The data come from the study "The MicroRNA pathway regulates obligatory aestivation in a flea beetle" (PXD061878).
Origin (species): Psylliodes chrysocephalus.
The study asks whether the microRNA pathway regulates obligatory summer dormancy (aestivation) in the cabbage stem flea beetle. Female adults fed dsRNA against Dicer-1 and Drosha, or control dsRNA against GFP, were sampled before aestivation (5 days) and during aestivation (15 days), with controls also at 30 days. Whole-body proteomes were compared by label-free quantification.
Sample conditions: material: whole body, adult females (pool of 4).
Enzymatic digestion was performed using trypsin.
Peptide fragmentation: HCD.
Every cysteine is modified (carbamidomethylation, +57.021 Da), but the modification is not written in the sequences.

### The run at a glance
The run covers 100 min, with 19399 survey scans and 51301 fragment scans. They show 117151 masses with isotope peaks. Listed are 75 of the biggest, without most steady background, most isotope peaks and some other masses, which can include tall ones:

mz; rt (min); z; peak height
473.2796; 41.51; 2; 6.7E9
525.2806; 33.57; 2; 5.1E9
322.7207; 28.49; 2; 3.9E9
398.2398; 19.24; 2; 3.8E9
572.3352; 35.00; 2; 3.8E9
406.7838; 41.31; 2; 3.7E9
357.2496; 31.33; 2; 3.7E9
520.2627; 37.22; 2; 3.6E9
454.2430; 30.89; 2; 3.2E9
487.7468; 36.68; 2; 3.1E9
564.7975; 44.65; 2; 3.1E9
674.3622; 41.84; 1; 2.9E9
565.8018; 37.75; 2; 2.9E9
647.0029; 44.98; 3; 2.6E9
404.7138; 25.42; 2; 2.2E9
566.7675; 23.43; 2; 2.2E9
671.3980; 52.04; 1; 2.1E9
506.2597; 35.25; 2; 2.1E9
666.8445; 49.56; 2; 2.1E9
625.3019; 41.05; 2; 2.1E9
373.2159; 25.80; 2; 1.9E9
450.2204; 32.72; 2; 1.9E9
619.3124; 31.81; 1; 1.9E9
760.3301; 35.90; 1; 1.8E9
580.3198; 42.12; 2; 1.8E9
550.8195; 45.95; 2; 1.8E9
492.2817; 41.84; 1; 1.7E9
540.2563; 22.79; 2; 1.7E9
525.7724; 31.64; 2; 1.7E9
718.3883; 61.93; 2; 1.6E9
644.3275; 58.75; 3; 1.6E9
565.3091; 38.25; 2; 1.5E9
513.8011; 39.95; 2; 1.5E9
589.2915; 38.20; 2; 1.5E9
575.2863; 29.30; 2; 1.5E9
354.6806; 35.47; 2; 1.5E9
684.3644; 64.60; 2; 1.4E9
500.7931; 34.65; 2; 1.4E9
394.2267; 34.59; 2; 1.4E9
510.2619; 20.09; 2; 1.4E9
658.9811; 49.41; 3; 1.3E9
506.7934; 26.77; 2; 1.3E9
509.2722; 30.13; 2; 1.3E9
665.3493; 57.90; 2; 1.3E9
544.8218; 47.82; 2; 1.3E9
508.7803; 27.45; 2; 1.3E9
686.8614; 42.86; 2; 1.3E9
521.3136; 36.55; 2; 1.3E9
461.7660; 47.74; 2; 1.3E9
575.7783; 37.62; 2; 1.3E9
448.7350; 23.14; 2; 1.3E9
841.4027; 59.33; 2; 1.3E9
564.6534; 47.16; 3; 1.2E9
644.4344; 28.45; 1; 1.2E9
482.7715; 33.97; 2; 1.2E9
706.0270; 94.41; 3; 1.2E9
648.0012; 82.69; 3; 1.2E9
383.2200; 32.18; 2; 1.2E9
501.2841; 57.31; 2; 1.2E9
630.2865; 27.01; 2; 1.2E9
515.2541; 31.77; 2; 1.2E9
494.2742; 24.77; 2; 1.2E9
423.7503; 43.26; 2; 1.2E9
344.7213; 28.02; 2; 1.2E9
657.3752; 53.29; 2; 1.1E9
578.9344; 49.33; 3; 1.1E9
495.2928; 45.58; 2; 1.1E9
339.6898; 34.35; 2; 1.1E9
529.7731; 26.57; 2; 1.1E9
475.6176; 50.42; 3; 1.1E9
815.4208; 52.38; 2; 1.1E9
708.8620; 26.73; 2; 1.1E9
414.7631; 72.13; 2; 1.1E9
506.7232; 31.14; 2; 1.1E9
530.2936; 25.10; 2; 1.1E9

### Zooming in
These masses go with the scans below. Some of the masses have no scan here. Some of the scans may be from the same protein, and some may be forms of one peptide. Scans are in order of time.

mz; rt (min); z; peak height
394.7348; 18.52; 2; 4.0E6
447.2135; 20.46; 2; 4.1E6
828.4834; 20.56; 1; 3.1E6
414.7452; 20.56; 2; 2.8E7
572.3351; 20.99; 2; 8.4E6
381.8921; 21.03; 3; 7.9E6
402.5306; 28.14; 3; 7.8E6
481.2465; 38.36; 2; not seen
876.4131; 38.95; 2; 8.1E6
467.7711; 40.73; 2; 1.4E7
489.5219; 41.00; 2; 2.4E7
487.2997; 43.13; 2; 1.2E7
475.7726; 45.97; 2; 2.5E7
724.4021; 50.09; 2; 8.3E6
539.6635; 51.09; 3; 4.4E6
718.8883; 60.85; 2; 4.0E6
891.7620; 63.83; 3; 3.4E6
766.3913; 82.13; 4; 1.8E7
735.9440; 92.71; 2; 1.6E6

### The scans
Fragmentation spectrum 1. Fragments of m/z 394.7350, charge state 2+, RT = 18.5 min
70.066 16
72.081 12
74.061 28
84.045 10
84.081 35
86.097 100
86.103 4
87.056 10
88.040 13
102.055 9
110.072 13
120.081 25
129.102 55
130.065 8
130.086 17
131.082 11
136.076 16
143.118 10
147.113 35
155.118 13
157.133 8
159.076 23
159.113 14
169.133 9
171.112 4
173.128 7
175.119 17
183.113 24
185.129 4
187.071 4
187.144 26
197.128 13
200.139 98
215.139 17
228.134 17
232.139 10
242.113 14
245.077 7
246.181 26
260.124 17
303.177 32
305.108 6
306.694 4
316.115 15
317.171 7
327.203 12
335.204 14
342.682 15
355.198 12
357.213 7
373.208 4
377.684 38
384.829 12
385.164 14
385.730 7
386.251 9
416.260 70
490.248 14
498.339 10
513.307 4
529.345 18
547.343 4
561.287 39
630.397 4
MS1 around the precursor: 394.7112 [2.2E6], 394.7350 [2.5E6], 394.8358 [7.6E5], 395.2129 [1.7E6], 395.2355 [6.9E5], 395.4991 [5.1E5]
Peak annotations: [(175.12, "y1+"), (232.14, "y2+"), (303.18, "y3+"), (416.26, "y4+"), (529.35, "y5+"), (630.40, "y6+"), (159.08, "b2+"), (260.12, "b3+"), (373.21, "b4+"), (306.69, "y6-H2O++"), (335.20, "y7-H2O++"), (242.11, "b3-H2O+"), (355.20, "b4-H2O+"), (74.06, "a1+"), (131.08, "a2+"), (385.73, "parent-H2O++"), (86.10, "imm. L/I")]
Sequence: TGTILAGR (99%)

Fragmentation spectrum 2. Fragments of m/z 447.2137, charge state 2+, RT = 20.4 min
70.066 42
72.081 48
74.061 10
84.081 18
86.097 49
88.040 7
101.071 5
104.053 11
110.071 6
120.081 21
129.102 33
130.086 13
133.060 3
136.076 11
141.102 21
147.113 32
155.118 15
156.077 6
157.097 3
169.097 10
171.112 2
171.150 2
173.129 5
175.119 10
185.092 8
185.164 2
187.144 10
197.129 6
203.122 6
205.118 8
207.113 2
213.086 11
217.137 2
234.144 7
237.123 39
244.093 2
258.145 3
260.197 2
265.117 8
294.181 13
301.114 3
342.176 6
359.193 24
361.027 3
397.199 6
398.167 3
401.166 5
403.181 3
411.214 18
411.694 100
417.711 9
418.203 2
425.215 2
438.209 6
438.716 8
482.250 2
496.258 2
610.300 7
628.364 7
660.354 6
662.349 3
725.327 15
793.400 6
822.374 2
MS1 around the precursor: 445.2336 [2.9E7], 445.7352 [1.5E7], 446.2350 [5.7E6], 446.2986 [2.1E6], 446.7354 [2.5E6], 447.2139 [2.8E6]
Peak annotations: [(147.11, "y1+"), (294.18, "y2+"), (496.26, "y4+"), (610.30, "y5+"), (725.33, "y6+"), (822.37, "y7+"), (411.69, "y7++"), (169.10, "b2+"), (398.17, "b4+"), (129.10, "y1-H2O+"), (130.09, "y1-NH3+"), (403.18, "y7-NH3++"), (141.10, "a2+"), (438.21, "parent-H2O++"), (301.11, "DNA internal"), (70.07, "imm. P"), (84.08, "imm. K-NH3"), (88.04, "imm. D"), (104.05, "imm. M"), (120.08, "imm. F")]
Sequence: APDNAMFK (99%)

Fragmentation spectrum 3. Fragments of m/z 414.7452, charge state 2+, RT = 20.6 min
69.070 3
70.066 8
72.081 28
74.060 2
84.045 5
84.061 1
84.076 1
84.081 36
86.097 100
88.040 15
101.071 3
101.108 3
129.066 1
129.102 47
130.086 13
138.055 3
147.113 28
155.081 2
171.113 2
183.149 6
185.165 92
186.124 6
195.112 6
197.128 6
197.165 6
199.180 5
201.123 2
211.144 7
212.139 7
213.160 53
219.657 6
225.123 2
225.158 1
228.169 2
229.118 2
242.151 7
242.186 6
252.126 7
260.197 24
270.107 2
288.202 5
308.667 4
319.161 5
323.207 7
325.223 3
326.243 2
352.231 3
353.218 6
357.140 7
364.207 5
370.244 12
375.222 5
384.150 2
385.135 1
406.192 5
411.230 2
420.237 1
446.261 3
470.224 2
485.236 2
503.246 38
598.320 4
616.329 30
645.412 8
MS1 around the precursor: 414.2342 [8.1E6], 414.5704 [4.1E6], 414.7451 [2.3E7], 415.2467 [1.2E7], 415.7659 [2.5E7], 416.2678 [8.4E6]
Peak annotations: [(147.11, "y1+"), (319.16, "y3+"), (406.19, "y4+"), (503.25, "y5+"), (252.13, "y5++"), (616.33, "y6+"), (308.67, "y6++"), (213.16, "b2+"), (326.24, "b3+"), (129.10, "y1-H2O+"), (130.09, "y1-NH3+"), (485.24, "y5-H2O+"), (598.32, "y6-H2O+"), (185.17, "a2+"), (183.15, "LP-CO internal"), (211.14, "LP internal"), (357.14, "PSGD internal"), (70.07, "imm. P"), (72.08, "imm. V"), (84.08, "imm. K-NH3"), (86.10, "imm. L/I"), (88.04, "imm. D"), (101.11, "imm. K")]
Sequence: VILPSGDK (98%)

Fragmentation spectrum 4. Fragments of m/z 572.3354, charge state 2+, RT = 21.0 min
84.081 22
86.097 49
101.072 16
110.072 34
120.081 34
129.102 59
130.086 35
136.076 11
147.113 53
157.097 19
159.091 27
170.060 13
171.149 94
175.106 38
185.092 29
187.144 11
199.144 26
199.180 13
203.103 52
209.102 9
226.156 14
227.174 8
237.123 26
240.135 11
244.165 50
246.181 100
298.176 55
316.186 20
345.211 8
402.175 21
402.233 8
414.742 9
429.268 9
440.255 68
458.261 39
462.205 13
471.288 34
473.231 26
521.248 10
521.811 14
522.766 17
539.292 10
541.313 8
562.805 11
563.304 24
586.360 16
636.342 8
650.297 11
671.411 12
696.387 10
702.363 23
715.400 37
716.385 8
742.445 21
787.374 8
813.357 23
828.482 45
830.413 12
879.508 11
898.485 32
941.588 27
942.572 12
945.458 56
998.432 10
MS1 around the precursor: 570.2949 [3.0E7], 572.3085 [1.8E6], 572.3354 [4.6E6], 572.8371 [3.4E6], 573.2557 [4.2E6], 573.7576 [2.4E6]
Peak annotations: [(147.11, "y1+"), (246.18, "y2+"), (458.26, "y4+"), (586.36, "y5+"), (715.40, "y6+"), (828.48, "y7+"), (414.74, "y7++"), (471.29, "y8++"), (521.81, "y9++"), (203.10, "b2+"), (316.19, "b3+"), (429.27, "b4+"), (898.49, "b8+"), (129.10, "y1-H2O+"), (130.09, "y1-NH3+"), (440.26, "y4-H2O+"), (185.09, "b2-H2O+"), (298.18, "b3-H2O+"), (175.11, "a2+"), (199.18, "LL-CO internal"), (226.16, "KP internal"), (227.17, "LL internal"), (84.08, "imm. K-NH3"), (86.10, "imm. L/I")]
Sequence: TTLLEKPDVK (99%)

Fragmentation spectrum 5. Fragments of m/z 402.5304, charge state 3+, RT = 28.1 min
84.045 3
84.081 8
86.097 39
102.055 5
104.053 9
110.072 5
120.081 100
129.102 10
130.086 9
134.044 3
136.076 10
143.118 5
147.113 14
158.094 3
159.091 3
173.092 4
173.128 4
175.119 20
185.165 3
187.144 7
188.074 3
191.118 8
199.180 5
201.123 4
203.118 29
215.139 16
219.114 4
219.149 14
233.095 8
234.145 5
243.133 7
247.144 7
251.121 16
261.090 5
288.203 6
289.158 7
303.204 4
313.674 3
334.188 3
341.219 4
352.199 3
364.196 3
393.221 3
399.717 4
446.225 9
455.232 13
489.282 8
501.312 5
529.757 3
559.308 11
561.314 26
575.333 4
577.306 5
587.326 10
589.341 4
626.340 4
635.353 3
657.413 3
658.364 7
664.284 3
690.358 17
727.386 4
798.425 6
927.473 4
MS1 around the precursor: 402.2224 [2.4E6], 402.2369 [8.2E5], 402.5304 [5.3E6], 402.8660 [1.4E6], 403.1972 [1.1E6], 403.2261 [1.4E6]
Peak annotations: [(147.11, "y1+"), (303.20, "y3+"), (489.28, "y4+"), (626.34, "y5+"), (313.67, "y5++"), (727.39, "y6+"), (364.20, "y6++"), (798.43, "y7+"), (399.72, "y7++"), (927.47, "y8+"), (529.76, "y9++"), (129.10, "y1-H2O+"), (130.09, "y1-NH3+"), (455.23, "y8-H2O++"), (251.12, "a2+"), (84.05, "imm. E-H2O"), (84.08, "imm. K-NH3"), (102.06, "imm. E"), (104.05, "imm. M"), (110.07, "imm. H"), (120.08, "imm. F"), (159.09, "imm. W")]
Sequence: FMEATHWGVK (99%)

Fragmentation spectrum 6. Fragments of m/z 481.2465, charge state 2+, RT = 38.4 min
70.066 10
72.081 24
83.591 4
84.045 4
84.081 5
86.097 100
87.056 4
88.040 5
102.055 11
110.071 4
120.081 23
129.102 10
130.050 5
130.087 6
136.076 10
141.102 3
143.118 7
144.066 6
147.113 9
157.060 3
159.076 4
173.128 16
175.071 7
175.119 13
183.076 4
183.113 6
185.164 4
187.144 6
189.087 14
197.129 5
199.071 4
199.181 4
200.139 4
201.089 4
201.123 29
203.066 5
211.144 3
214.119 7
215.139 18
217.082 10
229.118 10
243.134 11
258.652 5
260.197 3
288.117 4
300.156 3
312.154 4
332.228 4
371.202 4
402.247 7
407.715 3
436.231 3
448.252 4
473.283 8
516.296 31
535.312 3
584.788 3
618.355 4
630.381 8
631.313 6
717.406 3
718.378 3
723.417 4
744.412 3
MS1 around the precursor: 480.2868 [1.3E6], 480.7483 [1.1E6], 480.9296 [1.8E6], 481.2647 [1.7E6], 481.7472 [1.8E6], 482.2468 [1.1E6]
Peak annotations: [(175.12, "y1+"), (516.30, "y4+"), (258.65, "y4++"), (744.41, "y6+"), (217.08, "b2+"), (199.07, "b2-H2O+"), (312.15, "b3-H2O+"), (88.04, "a1+"), (189.09, "a2+"), (70.07, "imm. P"), (86.10, "imm. L/I")]
Sequence: DTLDPIMR picked at isotope +1 (90%)

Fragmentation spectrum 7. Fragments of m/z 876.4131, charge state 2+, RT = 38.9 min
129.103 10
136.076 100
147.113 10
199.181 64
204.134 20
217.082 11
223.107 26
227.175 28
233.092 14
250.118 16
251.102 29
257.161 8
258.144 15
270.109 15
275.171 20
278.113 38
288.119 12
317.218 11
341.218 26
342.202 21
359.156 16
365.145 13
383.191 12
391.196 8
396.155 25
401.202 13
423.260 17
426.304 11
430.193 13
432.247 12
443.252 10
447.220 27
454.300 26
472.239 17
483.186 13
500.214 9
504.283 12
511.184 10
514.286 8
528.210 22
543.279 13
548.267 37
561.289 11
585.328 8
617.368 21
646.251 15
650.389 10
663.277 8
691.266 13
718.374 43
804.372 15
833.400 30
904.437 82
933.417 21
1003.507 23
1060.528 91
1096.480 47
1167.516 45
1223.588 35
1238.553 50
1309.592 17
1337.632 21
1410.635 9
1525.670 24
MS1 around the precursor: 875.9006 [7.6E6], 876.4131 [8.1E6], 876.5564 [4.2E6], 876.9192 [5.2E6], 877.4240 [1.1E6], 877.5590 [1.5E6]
Peak annotations: [(147.11, "y1+"), (204.13, "y2+"), (317.22, "y3+"), (432.25, "y4+"), (561.29, "y5+"), (804.37, "y7+"), (933.42, "y8+"), (1096.48, "y9+"), (1167.52, "y10+"), (1238.55, "y11+"), (1309.59, "y12+"), (1410.64, "y13+"), (1525.67, "y14+"), (227.18, "b2+"), (342.20, "b3+"), (443.25, "b4+"), (514.29, "b5+"), (585.33, "b6+"), (129.10, "y1-H2O+"), (543.28, "y5-H2O+"), (199.18, "a2+"), (270.11, "DTA-H2O internal"), (288.12, "DTA internal"), (359.16, "DTAA internal"), (401.20, "IDTA internal"), (136.08, "imm. Y")]
Sequence: LIDTAAAYENEEDIGK (90%)

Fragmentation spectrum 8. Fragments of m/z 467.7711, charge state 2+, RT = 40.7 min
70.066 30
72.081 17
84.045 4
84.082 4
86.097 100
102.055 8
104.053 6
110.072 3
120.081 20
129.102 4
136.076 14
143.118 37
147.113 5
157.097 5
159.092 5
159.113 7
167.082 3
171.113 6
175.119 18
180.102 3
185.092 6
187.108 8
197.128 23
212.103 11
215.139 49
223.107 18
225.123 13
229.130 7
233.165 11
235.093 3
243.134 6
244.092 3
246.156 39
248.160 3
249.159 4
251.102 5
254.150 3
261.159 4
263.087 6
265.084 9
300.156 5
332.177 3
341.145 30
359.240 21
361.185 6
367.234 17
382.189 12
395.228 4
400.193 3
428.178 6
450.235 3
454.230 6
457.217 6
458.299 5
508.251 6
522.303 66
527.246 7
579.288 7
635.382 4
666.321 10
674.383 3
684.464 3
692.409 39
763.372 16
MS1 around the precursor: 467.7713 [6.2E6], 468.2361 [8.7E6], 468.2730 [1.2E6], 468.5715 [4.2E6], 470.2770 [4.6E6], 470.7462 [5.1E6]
Peak annotations: [(175.12, "y1+"), (246.16, "y2+"), (359.24, "y3+"), (522.30, "y4+"), (635.38, "y5+"), (692.41, "y6+"), (243.13, "b2+"), (300.16, "b3+"), (229.13, "y2-NH3+"), (225.12, "b2-H2O+"), (395.23, "b4-H2O+"), (102.06, "a1+"), (215.14, "a2+"), (143.12, "LG-CO internal"), (171.11, "LG internal"), (84.05, "imm. E-H2O"), (86.10, "imm. L/I"), (136.08, "imm. Y")]
Sequence: ELGIYLAR (95%)

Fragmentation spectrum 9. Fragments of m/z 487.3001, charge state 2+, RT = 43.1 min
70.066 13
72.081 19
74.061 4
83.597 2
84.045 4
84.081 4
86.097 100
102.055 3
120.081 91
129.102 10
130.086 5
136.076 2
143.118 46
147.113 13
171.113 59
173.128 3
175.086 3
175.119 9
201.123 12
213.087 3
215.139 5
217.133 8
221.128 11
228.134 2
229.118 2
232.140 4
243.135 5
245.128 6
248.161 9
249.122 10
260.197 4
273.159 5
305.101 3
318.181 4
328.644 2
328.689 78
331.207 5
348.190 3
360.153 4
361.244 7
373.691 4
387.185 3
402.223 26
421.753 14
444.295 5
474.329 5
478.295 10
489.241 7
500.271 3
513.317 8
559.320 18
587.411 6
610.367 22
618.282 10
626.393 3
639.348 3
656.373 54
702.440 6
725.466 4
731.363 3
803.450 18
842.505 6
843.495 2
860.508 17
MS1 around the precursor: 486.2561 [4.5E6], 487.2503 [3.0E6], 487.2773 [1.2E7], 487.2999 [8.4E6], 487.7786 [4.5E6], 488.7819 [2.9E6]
Peak annotations: [(147.11, "y1+"), (248.16, "y2+"), (361.24, "y3+"), (474.33, "y4+"), (587.41, "y5+"), (702.44, "y6+"), (860.51, "y8+"), (171.11, "b2+"), (387.19, "b4+"), (500.27, "b5+"), (129.10, "y1-H2O+"), (130.09, "y1-NH3+"), (842.51, "y8-H2O+"), (421.75, "y8-H2O++"), (143.12, "a2+"), (478.30, "parent-H2O++"), (74.06, "imm. T"), (84.08, "imm. K-NH3"), (86.10, "imm. L/I")]
Sequence: LGTDLLLTK (99%)

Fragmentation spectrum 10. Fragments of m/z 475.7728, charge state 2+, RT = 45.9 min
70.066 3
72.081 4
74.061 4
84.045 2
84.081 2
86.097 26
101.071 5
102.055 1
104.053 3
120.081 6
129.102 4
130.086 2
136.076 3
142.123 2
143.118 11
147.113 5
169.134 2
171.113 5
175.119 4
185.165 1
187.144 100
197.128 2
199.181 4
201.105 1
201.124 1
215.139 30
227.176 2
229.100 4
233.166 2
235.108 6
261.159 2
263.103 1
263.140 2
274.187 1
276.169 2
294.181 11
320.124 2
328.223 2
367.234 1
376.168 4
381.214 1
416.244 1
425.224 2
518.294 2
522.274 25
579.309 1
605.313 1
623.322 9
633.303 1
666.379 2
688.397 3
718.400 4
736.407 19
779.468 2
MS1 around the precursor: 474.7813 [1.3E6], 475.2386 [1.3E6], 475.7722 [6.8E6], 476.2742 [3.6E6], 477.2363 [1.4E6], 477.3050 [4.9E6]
Peak annotations: [(147.11, "y1+"), (294.18, "y2+"), (425.22, "y3+"), (522.27, "y4+"), (623.32, "y5+"), (736.41, "y6+"), (215.14, "b2+"), (328.22, "b3+"), (129.10, "y1-H2O+"), (130.09, "y1-NH3+"), (276.17, "y2-H2O+"), (605.31, "y5-H2O+"), (718.40, "y6-H2O+"), (416.24, "y7-H2O++"), (197.13, "b2-H2O+"), (74.06, "a1+"), (187.14, "a2+"), (199.18, "LL-CO internal"), (201.11, "PM-CO internal"), (227.18, "LL internal"), (229.10, "PM internal"), (376.17, "PMF internal"), (70.07, "imm. P"), (84.08, "imm. K-NH3"), (86.10, "imm. L/I"), (104.05, "imm. M"), (120.08, "imm. F")]
Sequence: TLLTPMFK (99%)

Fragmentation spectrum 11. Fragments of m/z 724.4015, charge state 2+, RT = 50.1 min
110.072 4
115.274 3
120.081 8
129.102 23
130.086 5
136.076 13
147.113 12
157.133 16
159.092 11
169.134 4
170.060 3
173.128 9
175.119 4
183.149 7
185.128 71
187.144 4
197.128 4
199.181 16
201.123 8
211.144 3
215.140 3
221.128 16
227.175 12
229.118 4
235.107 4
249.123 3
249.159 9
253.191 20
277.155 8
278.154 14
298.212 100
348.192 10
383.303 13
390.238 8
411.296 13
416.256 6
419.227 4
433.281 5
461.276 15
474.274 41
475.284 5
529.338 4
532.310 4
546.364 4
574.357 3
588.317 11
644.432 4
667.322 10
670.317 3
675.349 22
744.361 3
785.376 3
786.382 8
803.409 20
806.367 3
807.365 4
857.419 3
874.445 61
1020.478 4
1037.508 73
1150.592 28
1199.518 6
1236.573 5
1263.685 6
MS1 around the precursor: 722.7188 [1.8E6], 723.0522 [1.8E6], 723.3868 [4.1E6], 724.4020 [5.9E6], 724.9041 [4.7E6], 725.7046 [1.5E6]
Peak annotations: [(147.11, "y1+"), (278.15, "y2+"), (474.27, "y4+"), (588.32, "y5+"), (675.35, "y6+"), (803.41, "y7+"), (874.45, "y8+"), (1037.51, "y9+"), (1150.59, "y10+"), (1263.69, "y11+"), (185.13, "b2+"), (298.21, "b3+"), (411.30, "b4+"), (574.36, "b5+"), (129.10, "y1-H2O+"), (130.09, "y1-NH3+"), (786.38, "y7-NH3+"), (857.42, "y8-NH3+"), (1020.48, "y9-NH3+"), (157.13, "a2+"), (383.30, "a4+"), (546.36, "a5+"), (169.13, "PV-CO internal"), (197.13, "PV internal"), (199.18, "LL-CO internal"), (227.18, "LL internal"), (235.11, "YA internal"), (249.16, "LY-CO internal"), (277.16, "LY internal"), (348.19, "LYA internal"), (390.24, "LLY internal"), (461.28, "ALLY internal"), (136.08, "imm. Y")]
Sequence: LALLYAQSNPVMK (99%)

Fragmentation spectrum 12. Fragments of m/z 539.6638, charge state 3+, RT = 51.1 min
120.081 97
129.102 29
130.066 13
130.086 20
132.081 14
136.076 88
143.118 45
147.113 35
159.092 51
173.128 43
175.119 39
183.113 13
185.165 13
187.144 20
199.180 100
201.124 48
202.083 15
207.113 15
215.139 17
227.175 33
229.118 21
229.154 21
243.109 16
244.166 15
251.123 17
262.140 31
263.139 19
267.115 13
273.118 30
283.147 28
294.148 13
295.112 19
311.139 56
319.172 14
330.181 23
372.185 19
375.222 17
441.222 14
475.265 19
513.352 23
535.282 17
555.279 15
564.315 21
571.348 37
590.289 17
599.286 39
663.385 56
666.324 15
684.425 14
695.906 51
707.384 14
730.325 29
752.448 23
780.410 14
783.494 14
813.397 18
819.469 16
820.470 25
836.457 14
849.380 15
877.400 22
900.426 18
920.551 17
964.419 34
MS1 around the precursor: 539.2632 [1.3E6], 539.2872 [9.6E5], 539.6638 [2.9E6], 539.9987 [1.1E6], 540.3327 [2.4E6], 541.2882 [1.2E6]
Peak annotations: [(147.11, "y1+"), (262.14, "y2+"), (375.22, "y3+"), (571.35, "y5+"), (684.43, "y6+"), (783.49, "y7+"), (920.55, "y8+"), (695.91, "y13++"), (752.45, "y14++"), (227.18, "b2+"), (129.10, "y1-H2O+"), (130.09, "y1-NH3+"), (199.18, "a2+"), (273.12, "SNA internal"), (372.19, "SNAV internal")]
Sequence: ILSNAVVHVIPVIDK (99%)

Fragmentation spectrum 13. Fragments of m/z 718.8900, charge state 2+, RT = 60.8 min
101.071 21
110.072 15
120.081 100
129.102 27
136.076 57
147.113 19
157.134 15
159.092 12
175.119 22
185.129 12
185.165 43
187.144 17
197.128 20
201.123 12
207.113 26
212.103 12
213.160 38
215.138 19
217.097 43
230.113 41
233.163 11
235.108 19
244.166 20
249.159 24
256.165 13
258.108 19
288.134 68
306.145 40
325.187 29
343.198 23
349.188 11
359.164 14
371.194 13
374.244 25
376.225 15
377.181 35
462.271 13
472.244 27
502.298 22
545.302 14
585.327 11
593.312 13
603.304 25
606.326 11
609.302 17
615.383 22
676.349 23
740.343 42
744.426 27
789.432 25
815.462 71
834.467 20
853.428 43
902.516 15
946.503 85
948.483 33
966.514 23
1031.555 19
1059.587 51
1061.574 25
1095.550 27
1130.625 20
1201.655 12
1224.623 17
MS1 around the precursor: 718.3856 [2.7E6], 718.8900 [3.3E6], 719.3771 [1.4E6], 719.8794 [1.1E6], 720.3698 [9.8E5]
Peak annotations: [(147.11, "y1+"), (374.24, "y4+"), (502.30, "y5+"), (615.38, "y6+"), (744.43, "y7+"), (815.46, "y8+"), (946.50, "y9+"), (1059.59, "y10+"), (1130.63, "y11+"), (1201.66, "y12+"), (235.11, "b2+"), (306.15, "b3+"), (377.18, "b4+"), (129.10, "y1-H2O+"), (217.10, "b2-H2O+"), (288.13, "b3-H2O+"), (207.11, "a2+"), (349.19, "a4+"), (157.13, "AL-CO internal"), (185.13, "AL internal"), (212.10, "SAA-H2O internal"), (230.11, "SAA internal"), (256.17, "AAL internal"), (371.19, "EIQ internal"), (101.07, "imm. Q"), (120.08, "imm. F")]
Sequence: FSAALMAEIQGGLK picked at isotope +1 (90%)
Likely interfering peptide: LTQELLM[Oxidation]SLSMR/2 at m/z 719.38, with y1+ 175.12, b2+ 215.14, b3+ 343.20, b4+ 472.24, b5+ 585.33, y6+ 740.34, y7+ 853.43, y8+ 966.51, y9+ 1095.55

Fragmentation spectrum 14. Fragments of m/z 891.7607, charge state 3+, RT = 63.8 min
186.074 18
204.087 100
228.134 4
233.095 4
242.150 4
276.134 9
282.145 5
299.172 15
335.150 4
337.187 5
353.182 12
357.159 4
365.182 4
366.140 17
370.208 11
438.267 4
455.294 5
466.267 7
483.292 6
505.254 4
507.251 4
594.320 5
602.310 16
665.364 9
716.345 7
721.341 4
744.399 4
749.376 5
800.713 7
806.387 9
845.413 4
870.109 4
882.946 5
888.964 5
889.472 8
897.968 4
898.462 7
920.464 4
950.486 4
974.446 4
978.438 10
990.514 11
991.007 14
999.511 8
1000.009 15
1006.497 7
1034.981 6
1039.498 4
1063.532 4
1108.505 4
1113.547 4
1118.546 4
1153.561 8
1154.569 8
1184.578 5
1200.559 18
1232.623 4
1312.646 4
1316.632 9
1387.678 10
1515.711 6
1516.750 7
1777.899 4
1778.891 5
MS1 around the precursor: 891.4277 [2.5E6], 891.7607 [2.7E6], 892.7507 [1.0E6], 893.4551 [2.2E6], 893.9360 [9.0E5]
Peak annotations: [(950.49, "y9+"), (1113.55, "y10+"), (1184.58, "y11+"), (1312.65, "y12+"), (299.17, "b3+"), (370.21, "b4+"), (483.29, "b5+"), (282.15, "b3-NH3+"), (353.18, "b4-NH3+"), (466.27, "b5-NH3+"), (594.32, "b6-NH3+"), (665.36, "b7-NH3+"), (1232.62, "b12-NH3+"), (1516.75, "b15-H2O+"), (455.29, "a5+"), (186.07, "oxonium HexNAc-H2O"), (204.09, "oxonium HexNAc"), (366.14, "oxonium HexHexNAc"), (897.97, "Y0++"), (999.51, "Y1++"), (228.13, "LGG internal"), (242.15, "LQ internal"), (1000.01, "Y1++ isotope")]
Sequence: QGIALQAYFSLGGVENK carrying about 876 Da of N-glycan of unsettled composition, taking the precursor as the M+2 isotope peak (90%)

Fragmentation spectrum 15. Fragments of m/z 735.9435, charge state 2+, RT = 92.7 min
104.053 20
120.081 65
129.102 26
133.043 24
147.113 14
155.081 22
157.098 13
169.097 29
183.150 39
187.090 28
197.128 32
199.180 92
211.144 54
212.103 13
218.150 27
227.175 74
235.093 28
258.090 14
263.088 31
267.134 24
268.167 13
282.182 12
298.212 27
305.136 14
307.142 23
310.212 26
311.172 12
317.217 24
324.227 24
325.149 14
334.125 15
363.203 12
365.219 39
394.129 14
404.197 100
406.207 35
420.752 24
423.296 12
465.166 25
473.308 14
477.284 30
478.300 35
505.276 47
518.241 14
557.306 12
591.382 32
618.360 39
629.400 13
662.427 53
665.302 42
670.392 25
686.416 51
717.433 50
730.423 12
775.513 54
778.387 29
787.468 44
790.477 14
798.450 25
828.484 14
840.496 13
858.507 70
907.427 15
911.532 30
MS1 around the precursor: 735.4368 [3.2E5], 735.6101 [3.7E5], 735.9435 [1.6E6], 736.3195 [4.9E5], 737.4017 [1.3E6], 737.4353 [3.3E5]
Peak annotations: none
Sequence: no peptide assigned

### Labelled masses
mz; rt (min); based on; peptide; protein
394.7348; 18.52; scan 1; TGTILAGR; Peptidase M14 domain-containing protein (A0A9P0D5D6)
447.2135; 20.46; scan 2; APDNAMFK; Peptidase M14 domain-containing protein (A0A9P0D5D6)
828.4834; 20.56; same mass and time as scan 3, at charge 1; VILPSGDK; NADP-dependent oxidoreductase domain-containing protein (A0A9P0CYL7)
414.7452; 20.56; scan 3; VILPSGDK; NADP-dependent oxidoreductase domain-containing protein (A0A9P0CYL7)
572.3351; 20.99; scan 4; TTLLEKPDVK; NADP-dependent oxidoreductase domain-containing protein (A0A9P0CYL7)
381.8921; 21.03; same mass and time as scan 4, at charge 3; TTLLEKPDVK; NADP-dependent oxidoreductase domain-containing protein (A0A9P0CYL7)
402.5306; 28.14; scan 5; FMEATHWGVK; Peptidase M14 domain-containing protein (A0A9P0D5D6)
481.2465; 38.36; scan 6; DTLDPIMR picked at isotope +1; Peptidase M14 domain-containing protein (A0A9P0D5D6)
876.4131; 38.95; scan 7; LIDTAAAYENEEDIGK; NADP-dependent oxidoreductase domain-containing protein (A0A9P0CYL7)
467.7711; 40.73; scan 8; ELGIYLAR; Peptidase M14 domain-containing protein (A0A9P0D5D6)
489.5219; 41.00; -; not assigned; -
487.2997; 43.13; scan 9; LGTDLLLTK; Peptidase M14 domain-containing protein (A0A9P0D5D6)
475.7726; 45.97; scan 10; TLLTPMFK; Peptidase M14 domain-containing protein (A0A9P0D5D6)
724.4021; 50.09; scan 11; LALLYAQSNPVMK; Peptidase M14 domain-containing protein (A0A9P0D5D6)
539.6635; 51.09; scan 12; ILSNAVVHVIPVIDK; Peptidase M14 domain-containing protein (A0A9P0D5D6)
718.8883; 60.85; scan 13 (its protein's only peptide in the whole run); FSAALMAEIQGGLK picked at isotope +1; L-lactate dehydrogenase (A0A9P0CGD2) (rests on one peptide)
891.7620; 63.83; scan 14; QGIALQAYFSLGGVENK carrying about 876 Da of N-glycan of unsettled composition, taking the precursor as the M+2 isotope peak; NADP-dependent oxidoreductase domain-containing protein (A0A9P0CYL7)
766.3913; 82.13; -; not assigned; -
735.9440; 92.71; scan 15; not assigned; -

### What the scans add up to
- Scans 1, 2, 5, 6, 8, 9, 10, 11 and 12: 9 peptides of Peptidase M14 domain-containing protein (PSYICH_LOCUS12121, A0A9P0D5D6). These scans cover residues 81-88, 179-186, 234-241, 243-255, 324-333, 902-909, 925-939, 1053-1061 and 1093-1100 of its 1414 residues.
- Scans 3, 4, 7 and 14: 4 peptides of NADP-dependent oxidoreductase domain-containing protein (PSYICH_LOCUS9637, A0A9P0CYL7). These scans cover residues 30-37, 71-86 and 223-249 of its 319 residues.